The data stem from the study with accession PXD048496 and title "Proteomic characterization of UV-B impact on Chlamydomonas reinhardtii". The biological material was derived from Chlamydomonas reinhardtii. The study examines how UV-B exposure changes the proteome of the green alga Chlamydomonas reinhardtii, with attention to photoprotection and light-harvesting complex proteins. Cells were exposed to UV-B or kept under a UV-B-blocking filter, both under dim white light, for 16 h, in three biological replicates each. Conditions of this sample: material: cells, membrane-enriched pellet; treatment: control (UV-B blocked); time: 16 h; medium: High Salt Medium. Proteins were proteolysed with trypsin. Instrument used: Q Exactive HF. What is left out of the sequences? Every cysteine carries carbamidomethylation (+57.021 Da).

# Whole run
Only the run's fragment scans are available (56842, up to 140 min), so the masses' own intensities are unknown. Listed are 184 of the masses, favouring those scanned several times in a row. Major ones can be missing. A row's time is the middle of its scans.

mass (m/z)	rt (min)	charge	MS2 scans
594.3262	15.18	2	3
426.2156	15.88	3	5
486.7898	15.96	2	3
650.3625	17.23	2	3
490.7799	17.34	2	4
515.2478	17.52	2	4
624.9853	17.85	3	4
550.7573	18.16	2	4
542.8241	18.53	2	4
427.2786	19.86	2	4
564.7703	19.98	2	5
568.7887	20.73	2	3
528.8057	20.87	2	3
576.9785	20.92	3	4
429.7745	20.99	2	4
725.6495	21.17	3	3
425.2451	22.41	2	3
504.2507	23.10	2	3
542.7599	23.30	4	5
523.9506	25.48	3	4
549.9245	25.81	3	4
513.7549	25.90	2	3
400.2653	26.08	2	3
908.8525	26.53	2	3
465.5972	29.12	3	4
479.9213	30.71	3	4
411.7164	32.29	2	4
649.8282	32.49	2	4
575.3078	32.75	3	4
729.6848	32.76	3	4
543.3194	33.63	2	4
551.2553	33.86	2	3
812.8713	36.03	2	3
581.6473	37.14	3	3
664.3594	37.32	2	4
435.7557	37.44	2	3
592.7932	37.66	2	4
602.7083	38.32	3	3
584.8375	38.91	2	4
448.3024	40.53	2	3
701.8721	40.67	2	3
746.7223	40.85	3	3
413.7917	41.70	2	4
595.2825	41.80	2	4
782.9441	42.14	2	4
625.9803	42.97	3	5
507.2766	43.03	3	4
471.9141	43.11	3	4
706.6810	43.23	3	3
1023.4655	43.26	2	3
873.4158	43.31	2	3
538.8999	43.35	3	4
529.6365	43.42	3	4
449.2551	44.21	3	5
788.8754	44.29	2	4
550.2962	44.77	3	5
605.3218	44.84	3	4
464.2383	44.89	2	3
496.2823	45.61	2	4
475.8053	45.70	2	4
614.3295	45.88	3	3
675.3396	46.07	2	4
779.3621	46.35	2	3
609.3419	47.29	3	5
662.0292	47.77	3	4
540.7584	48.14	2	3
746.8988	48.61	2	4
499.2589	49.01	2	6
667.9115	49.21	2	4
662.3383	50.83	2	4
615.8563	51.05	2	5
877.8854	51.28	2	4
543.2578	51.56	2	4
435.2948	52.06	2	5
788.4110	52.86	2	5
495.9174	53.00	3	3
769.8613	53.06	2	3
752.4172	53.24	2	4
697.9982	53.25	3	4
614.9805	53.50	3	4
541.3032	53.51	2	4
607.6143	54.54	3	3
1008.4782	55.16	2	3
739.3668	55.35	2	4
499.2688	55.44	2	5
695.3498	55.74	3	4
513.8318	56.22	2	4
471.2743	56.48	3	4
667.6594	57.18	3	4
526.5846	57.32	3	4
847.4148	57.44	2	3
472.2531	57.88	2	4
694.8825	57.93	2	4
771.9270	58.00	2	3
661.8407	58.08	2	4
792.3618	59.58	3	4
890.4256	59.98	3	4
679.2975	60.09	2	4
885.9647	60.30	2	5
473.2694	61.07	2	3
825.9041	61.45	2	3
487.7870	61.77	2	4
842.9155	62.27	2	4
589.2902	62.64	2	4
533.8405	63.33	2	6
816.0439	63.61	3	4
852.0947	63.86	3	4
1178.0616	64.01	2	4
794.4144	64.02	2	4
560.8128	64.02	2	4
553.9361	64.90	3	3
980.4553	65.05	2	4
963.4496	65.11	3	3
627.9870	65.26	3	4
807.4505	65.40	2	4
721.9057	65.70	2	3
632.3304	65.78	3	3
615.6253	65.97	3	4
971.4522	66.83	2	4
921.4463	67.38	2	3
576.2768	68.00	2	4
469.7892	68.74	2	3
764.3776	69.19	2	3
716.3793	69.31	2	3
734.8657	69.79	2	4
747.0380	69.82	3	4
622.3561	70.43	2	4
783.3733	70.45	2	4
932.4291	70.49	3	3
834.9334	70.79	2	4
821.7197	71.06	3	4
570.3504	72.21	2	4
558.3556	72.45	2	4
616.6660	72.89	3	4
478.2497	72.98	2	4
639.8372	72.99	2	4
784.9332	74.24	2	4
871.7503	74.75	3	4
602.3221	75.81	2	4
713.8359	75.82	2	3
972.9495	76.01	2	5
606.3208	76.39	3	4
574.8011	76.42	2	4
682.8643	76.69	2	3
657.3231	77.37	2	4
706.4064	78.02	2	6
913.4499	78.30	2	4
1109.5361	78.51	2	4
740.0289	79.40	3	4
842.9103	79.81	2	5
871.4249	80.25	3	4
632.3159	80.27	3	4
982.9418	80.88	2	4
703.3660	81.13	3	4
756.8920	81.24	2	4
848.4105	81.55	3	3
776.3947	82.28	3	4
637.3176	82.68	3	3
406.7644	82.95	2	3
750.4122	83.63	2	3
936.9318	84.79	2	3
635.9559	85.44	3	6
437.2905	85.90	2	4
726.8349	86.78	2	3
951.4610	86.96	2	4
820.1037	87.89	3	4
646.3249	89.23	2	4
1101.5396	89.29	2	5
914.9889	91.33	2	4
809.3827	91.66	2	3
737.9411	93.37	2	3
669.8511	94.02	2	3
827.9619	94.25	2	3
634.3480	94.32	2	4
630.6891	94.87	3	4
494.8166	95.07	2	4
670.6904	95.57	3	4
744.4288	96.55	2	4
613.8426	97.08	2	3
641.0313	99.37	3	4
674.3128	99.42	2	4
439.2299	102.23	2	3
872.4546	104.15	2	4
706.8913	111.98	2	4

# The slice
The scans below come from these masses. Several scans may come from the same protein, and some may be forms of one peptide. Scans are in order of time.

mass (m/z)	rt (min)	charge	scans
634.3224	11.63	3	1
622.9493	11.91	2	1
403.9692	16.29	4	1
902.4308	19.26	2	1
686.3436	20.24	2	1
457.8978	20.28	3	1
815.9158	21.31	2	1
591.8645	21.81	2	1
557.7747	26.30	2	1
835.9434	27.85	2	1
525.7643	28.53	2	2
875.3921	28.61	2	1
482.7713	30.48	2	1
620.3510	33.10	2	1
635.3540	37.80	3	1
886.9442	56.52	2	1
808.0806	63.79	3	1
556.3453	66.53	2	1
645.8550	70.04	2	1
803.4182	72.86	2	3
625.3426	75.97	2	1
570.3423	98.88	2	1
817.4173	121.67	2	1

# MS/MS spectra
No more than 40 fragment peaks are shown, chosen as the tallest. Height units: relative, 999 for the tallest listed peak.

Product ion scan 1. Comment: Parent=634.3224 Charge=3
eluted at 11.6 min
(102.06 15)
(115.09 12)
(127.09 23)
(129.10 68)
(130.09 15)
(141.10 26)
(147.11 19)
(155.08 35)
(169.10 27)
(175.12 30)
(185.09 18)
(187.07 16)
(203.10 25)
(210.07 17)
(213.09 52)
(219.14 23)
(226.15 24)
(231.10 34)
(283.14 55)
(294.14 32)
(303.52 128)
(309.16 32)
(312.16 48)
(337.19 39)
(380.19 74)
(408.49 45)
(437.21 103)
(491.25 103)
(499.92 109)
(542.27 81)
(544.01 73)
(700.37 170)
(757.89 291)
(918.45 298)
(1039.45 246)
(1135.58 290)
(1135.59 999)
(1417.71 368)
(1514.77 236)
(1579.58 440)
Annotation: {"y12": 1135.59, "y15": 1417.71, "y16²⁺": 757.89, "y16": 1514.77, "y15-H2O²⁺": 700.37, "PGQPG internal": 437.21, "y10²⁺": 491.25, "PPGQ internal": 380.19, "y1-H2O": 129.10, "PGQ internal": 283.14, "b2-H2O": 213.09, "b3-H2O": 312.16, "GP internal": 155.08, "b2": 231.10, "GPPG internal": 309.16, "a2": 203.10, "GP-CO internal": 127.09, "y1": 147.11, "a1": 102.06, "y1-NH3": 130.09}
Call: ETVGPPGQPGPGTHTAAQAK (probable)
Source protein: Major facilitator superfamily (MFS) profile domain-containing protein (CHLRE_10g435650v5, A0A2K3DA60)

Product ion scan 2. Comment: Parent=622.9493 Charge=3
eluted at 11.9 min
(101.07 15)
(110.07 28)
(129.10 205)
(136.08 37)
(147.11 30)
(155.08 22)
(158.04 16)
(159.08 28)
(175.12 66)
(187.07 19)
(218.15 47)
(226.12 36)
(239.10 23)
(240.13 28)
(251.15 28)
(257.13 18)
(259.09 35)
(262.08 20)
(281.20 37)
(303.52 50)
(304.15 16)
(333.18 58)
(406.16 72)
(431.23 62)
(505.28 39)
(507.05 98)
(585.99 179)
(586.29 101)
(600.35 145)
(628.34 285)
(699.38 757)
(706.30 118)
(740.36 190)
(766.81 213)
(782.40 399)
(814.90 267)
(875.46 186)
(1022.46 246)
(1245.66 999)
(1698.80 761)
Annotation: {"b7": 699.38, "b6": 628.34, "y1-H2O": 129.10, "a6": 600.35, "y3": 333.18, "y2": 218.15, "y1": 147.11}
Call: LRDTAAAM[Oxidation]NACEDVDAK (probable)
Source protein: Flagellar associated protein (CHLRE_09g411250v5, A0A2K3DFL3)

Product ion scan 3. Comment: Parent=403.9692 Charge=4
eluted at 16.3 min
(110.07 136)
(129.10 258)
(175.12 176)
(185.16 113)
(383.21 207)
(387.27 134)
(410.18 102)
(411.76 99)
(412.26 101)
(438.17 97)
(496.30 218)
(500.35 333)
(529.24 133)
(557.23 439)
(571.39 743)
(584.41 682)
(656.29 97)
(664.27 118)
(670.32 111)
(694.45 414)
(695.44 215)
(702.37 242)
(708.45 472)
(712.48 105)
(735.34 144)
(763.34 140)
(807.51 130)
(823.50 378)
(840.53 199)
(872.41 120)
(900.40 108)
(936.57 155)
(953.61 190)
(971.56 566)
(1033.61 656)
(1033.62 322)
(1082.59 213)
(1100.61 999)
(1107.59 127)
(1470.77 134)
Annotation: {"y5": 571.39, "y9": 1033.61, "y6": 708.45, "y4": 500.35, "y1": 175.12, "H immonium": 110.07, "y3": 387.27, "y14": 1470.77, "y7": 807.51}
Call: AAGGADHPEVHALLVR (secure)
Source protein: Uncharacterized protein (CHLRE_06g278225v5, A0A2K3DP68)

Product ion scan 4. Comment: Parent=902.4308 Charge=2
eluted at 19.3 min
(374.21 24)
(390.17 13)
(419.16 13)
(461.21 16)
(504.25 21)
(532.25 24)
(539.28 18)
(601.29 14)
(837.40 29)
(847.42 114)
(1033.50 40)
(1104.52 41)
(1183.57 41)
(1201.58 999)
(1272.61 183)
Annotation: {"y12": 1201.58, "y13": 1272.61, "y8": 847.42, "y11": 1104.52, "y12-H2O": 1183.57, "y10": 1033.50, "y3": 374.21, "b5": 532.25, "a5": 504.25, "b6-CH4SO": 539.28, "y12²⁺": 601.29, "M[Oxidation]EL internal": 390.17, "b4": 419.16}
Call: AAM[Oxidation]ELAPAADGSLTDAQR (probable)
Source protein: Uncharacterized protein (CHLRE_06g278225v5, A0A2K3DP68)

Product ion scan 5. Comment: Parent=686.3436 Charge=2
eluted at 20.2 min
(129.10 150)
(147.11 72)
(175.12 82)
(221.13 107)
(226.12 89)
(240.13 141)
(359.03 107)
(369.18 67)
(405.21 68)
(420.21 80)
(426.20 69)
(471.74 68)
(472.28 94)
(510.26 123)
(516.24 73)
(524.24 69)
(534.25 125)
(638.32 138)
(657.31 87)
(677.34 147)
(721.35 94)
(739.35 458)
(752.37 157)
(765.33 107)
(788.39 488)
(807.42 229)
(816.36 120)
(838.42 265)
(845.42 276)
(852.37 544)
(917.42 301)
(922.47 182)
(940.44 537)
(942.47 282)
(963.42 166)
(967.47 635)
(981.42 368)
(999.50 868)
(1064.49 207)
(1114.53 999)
Annotation: {"y10": 1114.53, "y9": 967.47, "y7": 739.35, "y8": 838.42, "y1-H2O": 129.10, "parent-H2O²⁺": 677.34, "b2-H2O": 240.13, "y6": 638.32, "b4": 534.25, "y4": 510.26, "y7-H2O": 721.35, "b4-H2O": 516.24, "y1": 147.11, "b3": 405.21}
Call: EKFEVTGATFDK (secure)
Source protein: FAD-binding domain-containing protein (CHLRE_16g690431v5, A8JAG1)

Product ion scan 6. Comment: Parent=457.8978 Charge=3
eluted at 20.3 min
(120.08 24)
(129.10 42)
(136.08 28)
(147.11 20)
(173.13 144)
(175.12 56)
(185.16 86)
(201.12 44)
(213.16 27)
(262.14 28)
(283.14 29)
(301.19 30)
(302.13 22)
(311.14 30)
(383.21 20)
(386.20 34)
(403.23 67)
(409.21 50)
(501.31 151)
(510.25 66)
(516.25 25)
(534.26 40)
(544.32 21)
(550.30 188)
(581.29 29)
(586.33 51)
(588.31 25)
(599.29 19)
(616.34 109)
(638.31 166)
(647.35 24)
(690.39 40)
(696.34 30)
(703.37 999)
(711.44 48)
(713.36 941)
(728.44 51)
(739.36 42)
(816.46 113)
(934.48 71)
Same neutral mass as scan 5, at another charge and at about the same time. Recurring here: scan 5's b4, y1, y4, y6 and y7.
Annotation: {"y6": 638.31, "y4": 510.25, "y3": 409.21, "y7": 739.36, "y1-H2O": 129.10, "b4": 534.26, "y5": 581.29, "y2": 262.14, "b4-H2O": 516.25, "F immonium": 120.08, "y1": 147.11}
Call: EKFEVTGATFDK (probable)
Source protein: FAD-binding domain-containing protein (CHLRE_16g690431v5, A8JAG1)
Probably mixed in: VISDVLGGR (2+, m/z 458.27): y1 175.12, b2 213.16, y5 501.31, y6 616.34, y7 703.37, y8 816.46

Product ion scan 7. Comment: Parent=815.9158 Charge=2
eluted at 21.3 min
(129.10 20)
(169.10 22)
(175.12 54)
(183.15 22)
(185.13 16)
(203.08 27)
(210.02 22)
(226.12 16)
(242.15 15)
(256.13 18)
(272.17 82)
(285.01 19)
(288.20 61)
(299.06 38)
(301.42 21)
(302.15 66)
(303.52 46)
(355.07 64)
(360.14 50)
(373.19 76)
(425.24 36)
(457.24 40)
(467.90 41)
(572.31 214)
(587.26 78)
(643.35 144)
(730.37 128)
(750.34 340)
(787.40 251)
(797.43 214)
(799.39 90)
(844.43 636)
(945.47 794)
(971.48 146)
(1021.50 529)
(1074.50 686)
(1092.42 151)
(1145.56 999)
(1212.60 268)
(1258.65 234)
Annotation: {"y13": 1145.56, "y11": 945.47, "y12": 1074.50, "b9": 844.43, "b8": 787.40, "y14": 1258.65, "y6": 572.31, "y7": 643.35, "y8": 730.37, "b4": 373.19, "b3": 302.15, "y1": 175.12, "y5-H2O": 457.24, "b2": 203.08, "AP internal": 169.10, "SAP internal": 256.13, "AL internal": 185.13}
Call: AMVALAETGGSAPSAAAR (secure)
Source protein: Uncharacterized protein (CHLRE_06g278225v5, A0A2K3DP68)

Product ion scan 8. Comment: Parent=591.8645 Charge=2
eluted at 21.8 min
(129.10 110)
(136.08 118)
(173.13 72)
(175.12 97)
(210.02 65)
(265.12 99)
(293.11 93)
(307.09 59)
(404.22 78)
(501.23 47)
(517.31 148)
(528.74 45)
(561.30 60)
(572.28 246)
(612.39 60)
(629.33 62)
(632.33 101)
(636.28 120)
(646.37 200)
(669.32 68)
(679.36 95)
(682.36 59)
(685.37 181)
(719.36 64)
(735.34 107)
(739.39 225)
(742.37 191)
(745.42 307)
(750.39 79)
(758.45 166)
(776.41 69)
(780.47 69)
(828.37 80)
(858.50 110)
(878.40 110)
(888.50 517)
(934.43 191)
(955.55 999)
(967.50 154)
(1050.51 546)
Annotation: {"y9": 955.55, "y7": 745.42, "y8": 858.50, "y6": 632.33, "y1": 175.12, "y5": 561.30}
Call: VKPLLAAVESR (secure)
Source protein: Dolichyl-diphosphooligosaccharide--protein glycosyltransferase subunit 1 (CHLRE_12g523300v5, A0A2K3D477)

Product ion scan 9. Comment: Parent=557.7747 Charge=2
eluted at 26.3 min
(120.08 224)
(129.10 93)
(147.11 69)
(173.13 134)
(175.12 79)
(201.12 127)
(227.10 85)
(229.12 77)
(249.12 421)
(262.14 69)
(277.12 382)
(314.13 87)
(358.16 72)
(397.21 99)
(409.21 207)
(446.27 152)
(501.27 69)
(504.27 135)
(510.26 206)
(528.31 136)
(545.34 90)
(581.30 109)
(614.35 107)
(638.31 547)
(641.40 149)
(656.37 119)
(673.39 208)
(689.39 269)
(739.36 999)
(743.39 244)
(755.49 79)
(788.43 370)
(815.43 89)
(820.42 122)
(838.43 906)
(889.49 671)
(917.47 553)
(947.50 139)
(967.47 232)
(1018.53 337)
Relative to scan 6, the neutral mass is about 257.14 Da lighter. Shared peaks include scan 6's y1, y2, y3, y4, y5, y6 and y7. Moved by the same mass: that scan's b4 to 277.12 (b2 here).
Annotation: {"y7": 739.36, "y8": 838.43, "y6": 638.31, "a2": 249.12, "b2": 277.12, "y9": 967.47, "F immonium": 120.08, "y3": 409.21, "y4": 510.26, "VT-CO internal": 173.13, "VT internal": 201.12, "y8-H2O": 820.42, "y5": 581.30, "y1-H2O": 129.10, "EV internal": 229.12, "y1": 147.11, "y2": 262.14}
Call: FEVTGATFDK (secure)
Source protein: FAD-binding domain-containing protein (CHLRE_16g690431v5, A8JAG1)

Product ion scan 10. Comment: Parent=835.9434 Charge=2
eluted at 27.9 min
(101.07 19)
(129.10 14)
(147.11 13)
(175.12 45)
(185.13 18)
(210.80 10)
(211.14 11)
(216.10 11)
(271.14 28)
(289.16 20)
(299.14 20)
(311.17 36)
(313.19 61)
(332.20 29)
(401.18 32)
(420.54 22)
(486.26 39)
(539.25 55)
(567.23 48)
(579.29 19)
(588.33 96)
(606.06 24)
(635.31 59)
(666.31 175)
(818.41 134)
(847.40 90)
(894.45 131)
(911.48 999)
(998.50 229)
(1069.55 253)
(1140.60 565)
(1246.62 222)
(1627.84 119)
Annotation: {"y8": 911.48, "y11": 1140.60, "y10": 1069.55, "y9": 998.50, "PPENEV internal": 666.31, "y8-NH3": 894.45, "y5": 588.33, "b3": 313.19, "AQA internal": 271.14, "Q immonium": 101.07, "b2": 185.13, "y1-H2O": 129.10, "y1": 147.11}
Call: LAQAFAASPPENEVVK (secure)
Source protein: Uncharacterized protein (CHLRE_06g278225v5, A0A2K3DP68)

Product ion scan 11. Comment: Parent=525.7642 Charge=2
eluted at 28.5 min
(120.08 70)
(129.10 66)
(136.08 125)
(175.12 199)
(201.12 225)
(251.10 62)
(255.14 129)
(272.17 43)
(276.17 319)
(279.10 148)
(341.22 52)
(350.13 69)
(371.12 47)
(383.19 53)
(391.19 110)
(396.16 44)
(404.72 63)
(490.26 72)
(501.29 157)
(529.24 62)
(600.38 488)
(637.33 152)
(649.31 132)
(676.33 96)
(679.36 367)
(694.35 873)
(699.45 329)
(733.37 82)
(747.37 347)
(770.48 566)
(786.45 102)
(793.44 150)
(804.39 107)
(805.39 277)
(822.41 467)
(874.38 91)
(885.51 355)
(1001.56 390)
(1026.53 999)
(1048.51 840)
Annotation: {"y6": 694.35, "y7": 822.41, "y2": 276.17, "y7-NH3": 805.39, "a2": 201.12, "y1": 175.12, "y5": 637.33, "y3": 391.19, "y7-H2O": 804.39, "y6-H2O": 676.33, "y4": 490.26, "F immonium": 120.08}
Call: DLQGFVDTR (secure)
Source protein: Uncharacterized protein (CHLRE_06g278225v5, A0A2K3DP68)

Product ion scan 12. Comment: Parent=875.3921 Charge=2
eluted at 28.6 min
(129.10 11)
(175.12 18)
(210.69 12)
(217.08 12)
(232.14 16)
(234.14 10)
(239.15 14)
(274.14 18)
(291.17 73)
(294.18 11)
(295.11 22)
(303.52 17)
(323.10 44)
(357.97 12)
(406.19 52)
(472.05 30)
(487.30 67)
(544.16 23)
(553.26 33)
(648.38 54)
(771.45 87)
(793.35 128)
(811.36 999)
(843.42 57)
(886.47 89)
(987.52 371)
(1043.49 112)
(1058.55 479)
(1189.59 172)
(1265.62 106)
Annotation: {"y11": 1058.55, "y10": 987.52, "y12": 1189.59, "y9": 886.47, "y8": 771.45, "y5": 487.30, "b5-NH3": 544.16, "y1": 175.12, "y2": 232.14, "b2": 217.08}
Call: SEDNDMATDNAVAALGR (secure)
Source protein: TOG domain-containing protein (CHLRE_14g633750v5, A0A2K3CZ10)

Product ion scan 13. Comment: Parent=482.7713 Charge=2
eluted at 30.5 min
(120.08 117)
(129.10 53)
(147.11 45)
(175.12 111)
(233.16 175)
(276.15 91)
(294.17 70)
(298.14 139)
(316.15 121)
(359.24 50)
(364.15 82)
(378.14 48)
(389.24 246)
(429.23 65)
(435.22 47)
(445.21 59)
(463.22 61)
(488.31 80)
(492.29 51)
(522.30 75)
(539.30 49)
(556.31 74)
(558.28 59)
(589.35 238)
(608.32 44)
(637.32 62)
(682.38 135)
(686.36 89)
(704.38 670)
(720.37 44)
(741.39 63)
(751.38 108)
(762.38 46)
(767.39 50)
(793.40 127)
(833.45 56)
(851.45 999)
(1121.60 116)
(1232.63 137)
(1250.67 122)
Annotation: {"y7": 851.45, "y6": 704.38, "y3": 389.24, "y5": 589.35, "a2": 233.16, "DTV-H2O internal": 298.14, "DTV internal": 316.15, "F immonium": 120.08, "y2": 276.15, "FDT internal": 364.15, "y4": 488.31, "DTVL internal": 429.23, "FDTV internal": 463.22, "y1-H2O": 129.10, "y1": 147.11}
Call: IFDTVLEK (secure)
Source protein: TOG domain-containing protein (CHLRE_14g633750v5, A0A2K3CZ10)

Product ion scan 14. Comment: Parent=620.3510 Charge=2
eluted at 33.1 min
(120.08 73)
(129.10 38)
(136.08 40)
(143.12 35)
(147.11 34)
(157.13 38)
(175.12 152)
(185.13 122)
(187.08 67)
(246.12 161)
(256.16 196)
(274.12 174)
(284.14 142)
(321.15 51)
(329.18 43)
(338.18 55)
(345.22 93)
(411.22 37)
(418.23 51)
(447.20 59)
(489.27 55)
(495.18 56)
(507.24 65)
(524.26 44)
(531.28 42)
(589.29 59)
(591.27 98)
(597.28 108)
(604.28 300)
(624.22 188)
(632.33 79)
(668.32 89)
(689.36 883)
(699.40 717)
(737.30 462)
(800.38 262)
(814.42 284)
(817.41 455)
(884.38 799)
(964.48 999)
Annotation: {"y7": 699.40, "y8": 814.42, "b3": 256.16, "b2": 185.13, "y5": 489.27, "y4": 418.23, "y1-H2O": 129.10, "a2": 157.13, "y1": 147.11}
Call: LAAVADPLAEAAK (secure)
Source protein: Uncharacterized protein (CHLRE_06g278225v5, A0A2K3DP68)
Probably mixed in: ADGLFLECCR (2+, m/z 620.78): y1 175.12, y3 495.18, y4 624.22, y5 737.30, y6 884.38

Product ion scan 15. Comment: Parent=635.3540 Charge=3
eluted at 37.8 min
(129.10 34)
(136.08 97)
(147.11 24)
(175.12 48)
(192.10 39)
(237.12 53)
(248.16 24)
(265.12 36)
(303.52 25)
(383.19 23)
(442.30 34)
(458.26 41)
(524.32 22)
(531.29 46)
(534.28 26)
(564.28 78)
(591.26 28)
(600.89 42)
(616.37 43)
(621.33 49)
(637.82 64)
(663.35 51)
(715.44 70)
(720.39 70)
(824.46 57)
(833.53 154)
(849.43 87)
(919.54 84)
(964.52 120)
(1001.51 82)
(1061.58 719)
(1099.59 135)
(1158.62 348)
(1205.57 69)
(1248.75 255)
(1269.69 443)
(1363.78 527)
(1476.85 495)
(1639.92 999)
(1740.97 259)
Annotation: {"y14": 1639.92, "y12": 1363.78, "y13": 1476.85, "y15": 1740.97, "y11": 1248.75, "y7": 833.53, "Y immonium": 136.08, "a2": 237.12, "y1": 175.12, "y11-NH3²⁺": 616.37, "b2": 265.12, "y4": 524.32}
Call: YTYLDTTGRPVLVLHR (secure)
Source protein: Dolichyl-diphosphooligosaccharide--protein glycosyltransferase subunit 1 (CHLRE_12g523300v5, A0A2K3D477)

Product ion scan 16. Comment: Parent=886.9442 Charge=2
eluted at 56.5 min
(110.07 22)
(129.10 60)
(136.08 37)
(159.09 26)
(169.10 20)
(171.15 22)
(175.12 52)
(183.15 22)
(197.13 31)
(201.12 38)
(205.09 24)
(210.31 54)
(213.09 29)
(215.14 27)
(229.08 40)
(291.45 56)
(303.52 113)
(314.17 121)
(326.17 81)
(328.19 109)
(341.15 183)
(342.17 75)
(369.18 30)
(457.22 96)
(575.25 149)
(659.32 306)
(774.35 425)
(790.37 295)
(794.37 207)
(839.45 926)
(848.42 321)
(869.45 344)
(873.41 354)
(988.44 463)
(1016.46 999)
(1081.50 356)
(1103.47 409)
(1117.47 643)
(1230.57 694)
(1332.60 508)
Annotation: {"y14": 1230.57, "y13": 1117.47, "y12": 988.44, "y10": 774.35, "y11": 873.41, "y9": 659.32, "b3": 328.19, "y6-NH3": 457.22, "y1": 175.12}
Call: VDILTLEDVDAGGGAGGGR isolated at M+1 (probable)
Source protein: Flagellar associated protein (CHLRE_09g411250v5, A0A2K3DFL3)

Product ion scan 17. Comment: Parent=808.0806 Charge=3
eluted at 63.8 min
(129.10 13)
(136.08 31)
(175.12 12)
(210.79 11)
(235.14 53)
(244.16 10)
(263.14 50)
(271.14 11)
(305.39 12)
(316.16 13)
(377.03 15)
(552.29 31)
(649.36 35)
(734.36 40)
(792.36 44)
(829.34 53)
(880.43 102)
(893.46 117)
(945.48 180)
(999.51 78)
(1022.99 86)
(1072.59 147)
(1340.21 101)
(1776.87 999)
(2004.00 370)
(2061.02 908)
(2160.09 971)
Annotation: {"y15": 1776.87, "y19": 2160.09, "y18": 2061.02, "y17": 2004.00, "y16²⁺": 945.48, "y7": 893.46, "y15-NH3²⁺": 880.43, "a2": 235.14, "b2": 263.14, "Y immonium": 136.08, "y1": 175.12}
Call: VYVGNLPSGIREEDLETEFVR (probable)
Source protein: Uncharacterized protein (CHLRE_17g712000v5, A8JDG6)

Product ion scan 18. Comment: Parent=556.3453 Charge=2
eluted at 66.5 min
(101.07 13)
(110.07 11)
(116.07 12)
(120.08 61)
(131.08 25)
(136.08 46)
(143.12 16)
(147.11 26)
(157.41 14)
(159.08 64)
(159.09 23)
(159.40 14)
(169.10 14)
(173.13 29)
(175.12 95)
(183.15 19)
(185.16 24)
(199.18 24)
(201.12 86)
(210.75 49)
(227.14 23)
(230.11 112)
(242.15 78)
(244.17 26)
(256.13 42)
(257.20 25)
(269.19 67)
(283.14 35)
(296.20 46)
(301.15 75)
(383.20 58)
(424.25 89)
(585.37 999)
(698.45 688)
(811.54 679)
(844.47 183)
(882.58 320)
Annotation: {"y5": 585.37, "y6": 698.45, "y7": 811.54, "y8": 882.58, "b3": 230.11, "y1": 175.12, "SL internal": 201.12, "b4": 301.15, "b2": 159.08, "b4-H2O": 283.14, "SL-CO internal": 173.13, "a2": 131.08}
Call: SAAALLPSLLR (secure)
Source protein: TOG domain-containing protein (CHLRE_14g633750v5, A0A2K3CZ10)

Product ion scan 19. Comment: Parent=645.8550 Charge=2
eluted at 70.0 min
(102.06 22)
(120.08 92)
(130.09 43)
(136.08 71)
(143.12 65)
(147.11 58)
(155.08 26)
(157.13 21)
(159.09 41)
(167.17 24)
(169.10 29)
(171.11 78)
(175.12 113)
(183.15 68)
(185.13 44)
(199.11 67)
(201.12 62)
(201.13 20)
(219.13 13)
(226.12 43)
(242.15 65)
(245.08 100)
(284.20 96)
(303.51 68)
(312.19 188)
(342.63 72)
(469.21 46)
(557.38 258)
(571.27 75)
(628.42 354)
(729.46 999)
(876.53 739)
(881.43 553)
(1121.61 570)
Annotation: {"y7": 729.46, "y8": 876.53, "y6": 628.42, "y5": 557.38, "y1": 175.12, "DE internal": 245.08, "F immonium": 120.08, "b2": 171.11, "a2": 143.12, "E immonium": 102.06}
Call: GLDEFTAGVLLR (secure)
Source protein: Uncharacterized protein (CHLRE_06g278225v5, A0A2K3DP68)

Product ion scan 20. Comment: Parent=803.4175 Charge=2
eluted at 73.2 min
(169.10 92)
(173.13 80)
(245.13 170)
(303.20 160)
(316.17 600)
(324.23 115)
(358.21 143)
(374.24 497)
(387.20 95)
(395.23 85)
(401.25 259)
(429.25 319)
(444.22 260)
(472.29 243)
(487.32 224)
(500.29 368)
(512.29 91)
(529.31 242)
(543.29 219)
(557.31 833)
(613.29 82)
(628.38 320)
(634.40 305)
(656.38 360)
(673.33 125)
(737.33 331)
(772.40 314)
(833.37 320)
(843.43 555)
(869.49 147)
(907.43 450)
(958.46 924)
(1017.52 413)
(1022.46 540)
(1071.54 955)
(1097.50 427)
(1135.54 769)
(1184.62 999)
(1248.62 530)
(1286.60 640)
Annotation: {"y11-CH4SO": 1184.62, "y10-CH4SO": 1071.54, "y9-CH4SO": 958.46, "y10": 1135.54, "y8-CH4SO": 843.43, "y9": 1022.46, "y11": 1248.62, "y8": 907.43, "y6": 737.33, "y7-CH4SO": 772.40, "b2": 245.13, "b3": 358.21, "PIL internal": 324.23}
Call: FPILLDAVASEM[Oxidation]QR (probable)
Source protein: FAD-binding domain-containing protein (CHLRE_16g690431v5, A8JAG1)

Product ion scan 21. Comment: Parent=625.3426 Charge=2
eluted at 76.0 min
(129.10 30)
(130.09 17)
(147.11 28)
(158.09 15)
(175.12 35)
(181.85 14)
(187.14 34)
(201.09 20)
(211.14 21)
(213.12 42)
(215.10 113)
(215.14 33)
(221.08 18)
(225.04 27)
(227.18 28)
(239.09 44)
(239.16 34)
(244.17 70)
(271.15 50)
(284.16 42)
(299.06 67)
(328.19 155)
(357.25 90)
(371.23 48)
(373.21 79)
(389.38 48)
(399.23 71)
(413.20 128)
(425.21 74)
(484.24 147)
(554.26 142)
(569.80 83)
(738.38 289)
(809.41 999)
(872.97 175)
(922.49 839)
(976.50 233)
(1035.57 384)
Annotation: {"y7": 809.41, "y8": 922.49, "y9": 1035.57, "y6": 738.38, "b3": 328.19, "y4": 554.26, "b2": 215.10, "y3": 425.21, "y1": 175.12, "LL internal": 227.18, "AE internal": 201.09, "y1-NH3": 158.09}
Call: DVLLALAESYR (secure)
Source protein: Uncharacterized protein (CHLRE_06g278225v5, A0A2K3DP68)

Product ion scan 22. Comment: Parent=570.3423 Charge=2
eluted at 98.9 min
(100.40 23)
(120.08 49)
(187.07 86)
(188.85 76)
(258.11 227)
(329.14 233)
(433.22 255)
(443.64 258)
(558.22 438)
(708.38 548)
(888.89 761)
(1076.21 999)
Annotation: none made
Call: no confident match

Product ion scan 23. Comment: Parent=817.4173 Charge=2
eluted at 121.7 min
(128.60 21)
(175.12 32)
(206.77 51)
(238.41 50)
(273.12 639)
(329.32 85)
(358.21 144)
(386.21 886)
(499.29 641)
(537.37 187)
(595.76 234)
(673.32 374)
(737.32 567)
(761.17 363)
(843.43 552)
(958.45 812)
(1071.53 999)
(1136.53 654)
Annotation: {"b3": 386.21, "y9-CH4SO": 958.45, "b4": 499.29, "b2": 273.12, "y6": 737.32, "y8-CH4SO": 843.43, "y6-CH4SO": 673.32, "a3": 358.21, "y1": 175.12}
Call: [Formyl]-FPILLDAVASEM[Oxidation]QR (uncertain)
Source protein: FAD-binding domain-containing protein (CHLRE_16g690431v5, A8JAG1), if the peptide is right

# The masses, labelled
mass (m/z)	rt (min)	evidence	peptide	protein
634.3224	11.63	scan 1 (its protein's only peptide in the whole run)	ETVGPPGQPGPGTHTAAQAK	Major facilitator superfamily (MFS) profile domain-containing protein (A0A2K3DA60) (rests on one peptide)
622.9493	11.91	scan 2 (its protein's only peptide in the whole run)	LRDTAAAM[Oxidation]NACEDVDAK	Flagellar associated protein (A0A2K3DFL3) (rests on one peptide)
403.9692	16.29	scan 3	AAGGADHPEVHALLVR	Uncharacterized protein (A0A2K3DP68)
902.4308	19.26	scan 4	AAM[Oxidation]ELAPAADGSLTDAQR	Uncharacterized protein (A0A2K3DP68)
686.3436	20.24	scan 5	EKFEVTGATFDK	FAD-binding domain-containing protein (A8JAG1)
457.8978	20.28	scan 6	EKFEVTGATFDK	FAD-binding domain-containing protein (A8JAG1)
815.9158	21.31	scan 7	AMVALAETGGSAPSAAAR	Uncharacterized protein (A0A2K3DP68)
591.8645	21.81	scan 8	VKPLLAAVESR	Dolichyl-diphosphooligosaccharide--protein glycosyltransferase subunit 1 (A0A2K3D477)
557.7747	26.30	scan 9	FEVTGATFDK	FAD-binding domain-containing protein (A8JAG1)
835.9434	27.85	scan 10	LAQAFAASPPENEVVK	Uncharacterized protein (A0A2K3DP68)
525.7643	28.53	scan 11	DLQGFVDTR	Uncharacterized protein (A0A2K3DP68)
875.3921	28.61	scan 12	SEDNDMATDNAVAALGR	TOG domain-containing protein (A0A2K3CZ10)
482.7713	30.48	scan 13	IFDTVLEK	TOG domain-containing protein (A0A2K3CZ10)
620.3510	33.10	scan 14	LAAVADPLAEAAK	Uncharacterized protein (A0A2K3DP68)
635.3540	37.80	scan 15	YTYLDTTGRPVLVLHR	Dolichyl-diphosphooligosaccharide--protein glycosyltransferase subunit 1 (A0A2K3D477)
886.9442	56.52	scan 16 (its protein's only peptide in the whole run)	VDILTLEDVDAGGGAGGGR isolated at M+1	Flagellar associated protein (A0A2K3DFL3) (rests on one peptide)
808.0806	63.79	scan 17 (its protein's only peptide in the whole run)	VYVGNLPSGIREEDLETEFVR	Uncharacterized protein (A8JDG6) (rests on one peptide)
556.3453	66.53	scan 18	SAAALLPSLLR	TOG domain-containing protein (A0A2K3CZ10)
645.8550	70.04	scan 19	GLDEFTAGVLLR	Uncharacterized protein (A0A2K3DP68)
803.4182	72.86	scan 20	FPILLDAVASEM[Oxidation]QR	FAD-binding domain-containing protein (A8JAG1)
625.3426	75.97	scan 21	DVLLALAESYR	Uncharacterized protein (A0A2K3DP68)
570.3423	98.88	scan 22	no label	-
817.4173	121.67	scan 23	[Formyl]-FPILLDAVASEM[Oxidation]QR (only a guess)	FAD-binding domain-containing protein (A8JAG1), if the peptide is right

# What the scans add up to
- Scans 2 and 16: 2 peptides of Flagellar associated protein (CHLRE_09g411250v5, A0A2K3DFL3). These scans cover residues 205-223 and 443-459 of its 615 residues.
- Scans 3, 4, 7, 10, 11, 14, 19 and 21: 8 peptides of Uncharacterized protein (CHLRE_06g278225v5, A0A2K3DP68). These scans cover residues 137-145, 233-244, 274-291, 359-369, 684-696, 743-774 and 816-833 of its 918 residues.
- Scans 5, 6, 9 and 20: 3 peptides of FAD-binding domain-containing protein (CHLRE_16g690431v5, A8JAG1). These scans cover residues 183-194 and 422-435 of its 494 residues. Scan 23 may belong here too.
- Scans 8 and 15: 2 peptides of Dolichyl-diphosphooligosaccharide--protein glycosyltransferase subunit 1 (CHLRE_12g523300v5, A0A2K3D477). These scans cover residues 384-399 and 520-530 of its 601 residues.
- Scans 12, 13 and 18: 3 peptides of TOG domain-containing protein (CHLRE_14g633750v5, A0A2K3CZ10). These scans cover residues 738-748, 821-828 and 990-1006 of its 1129 residues.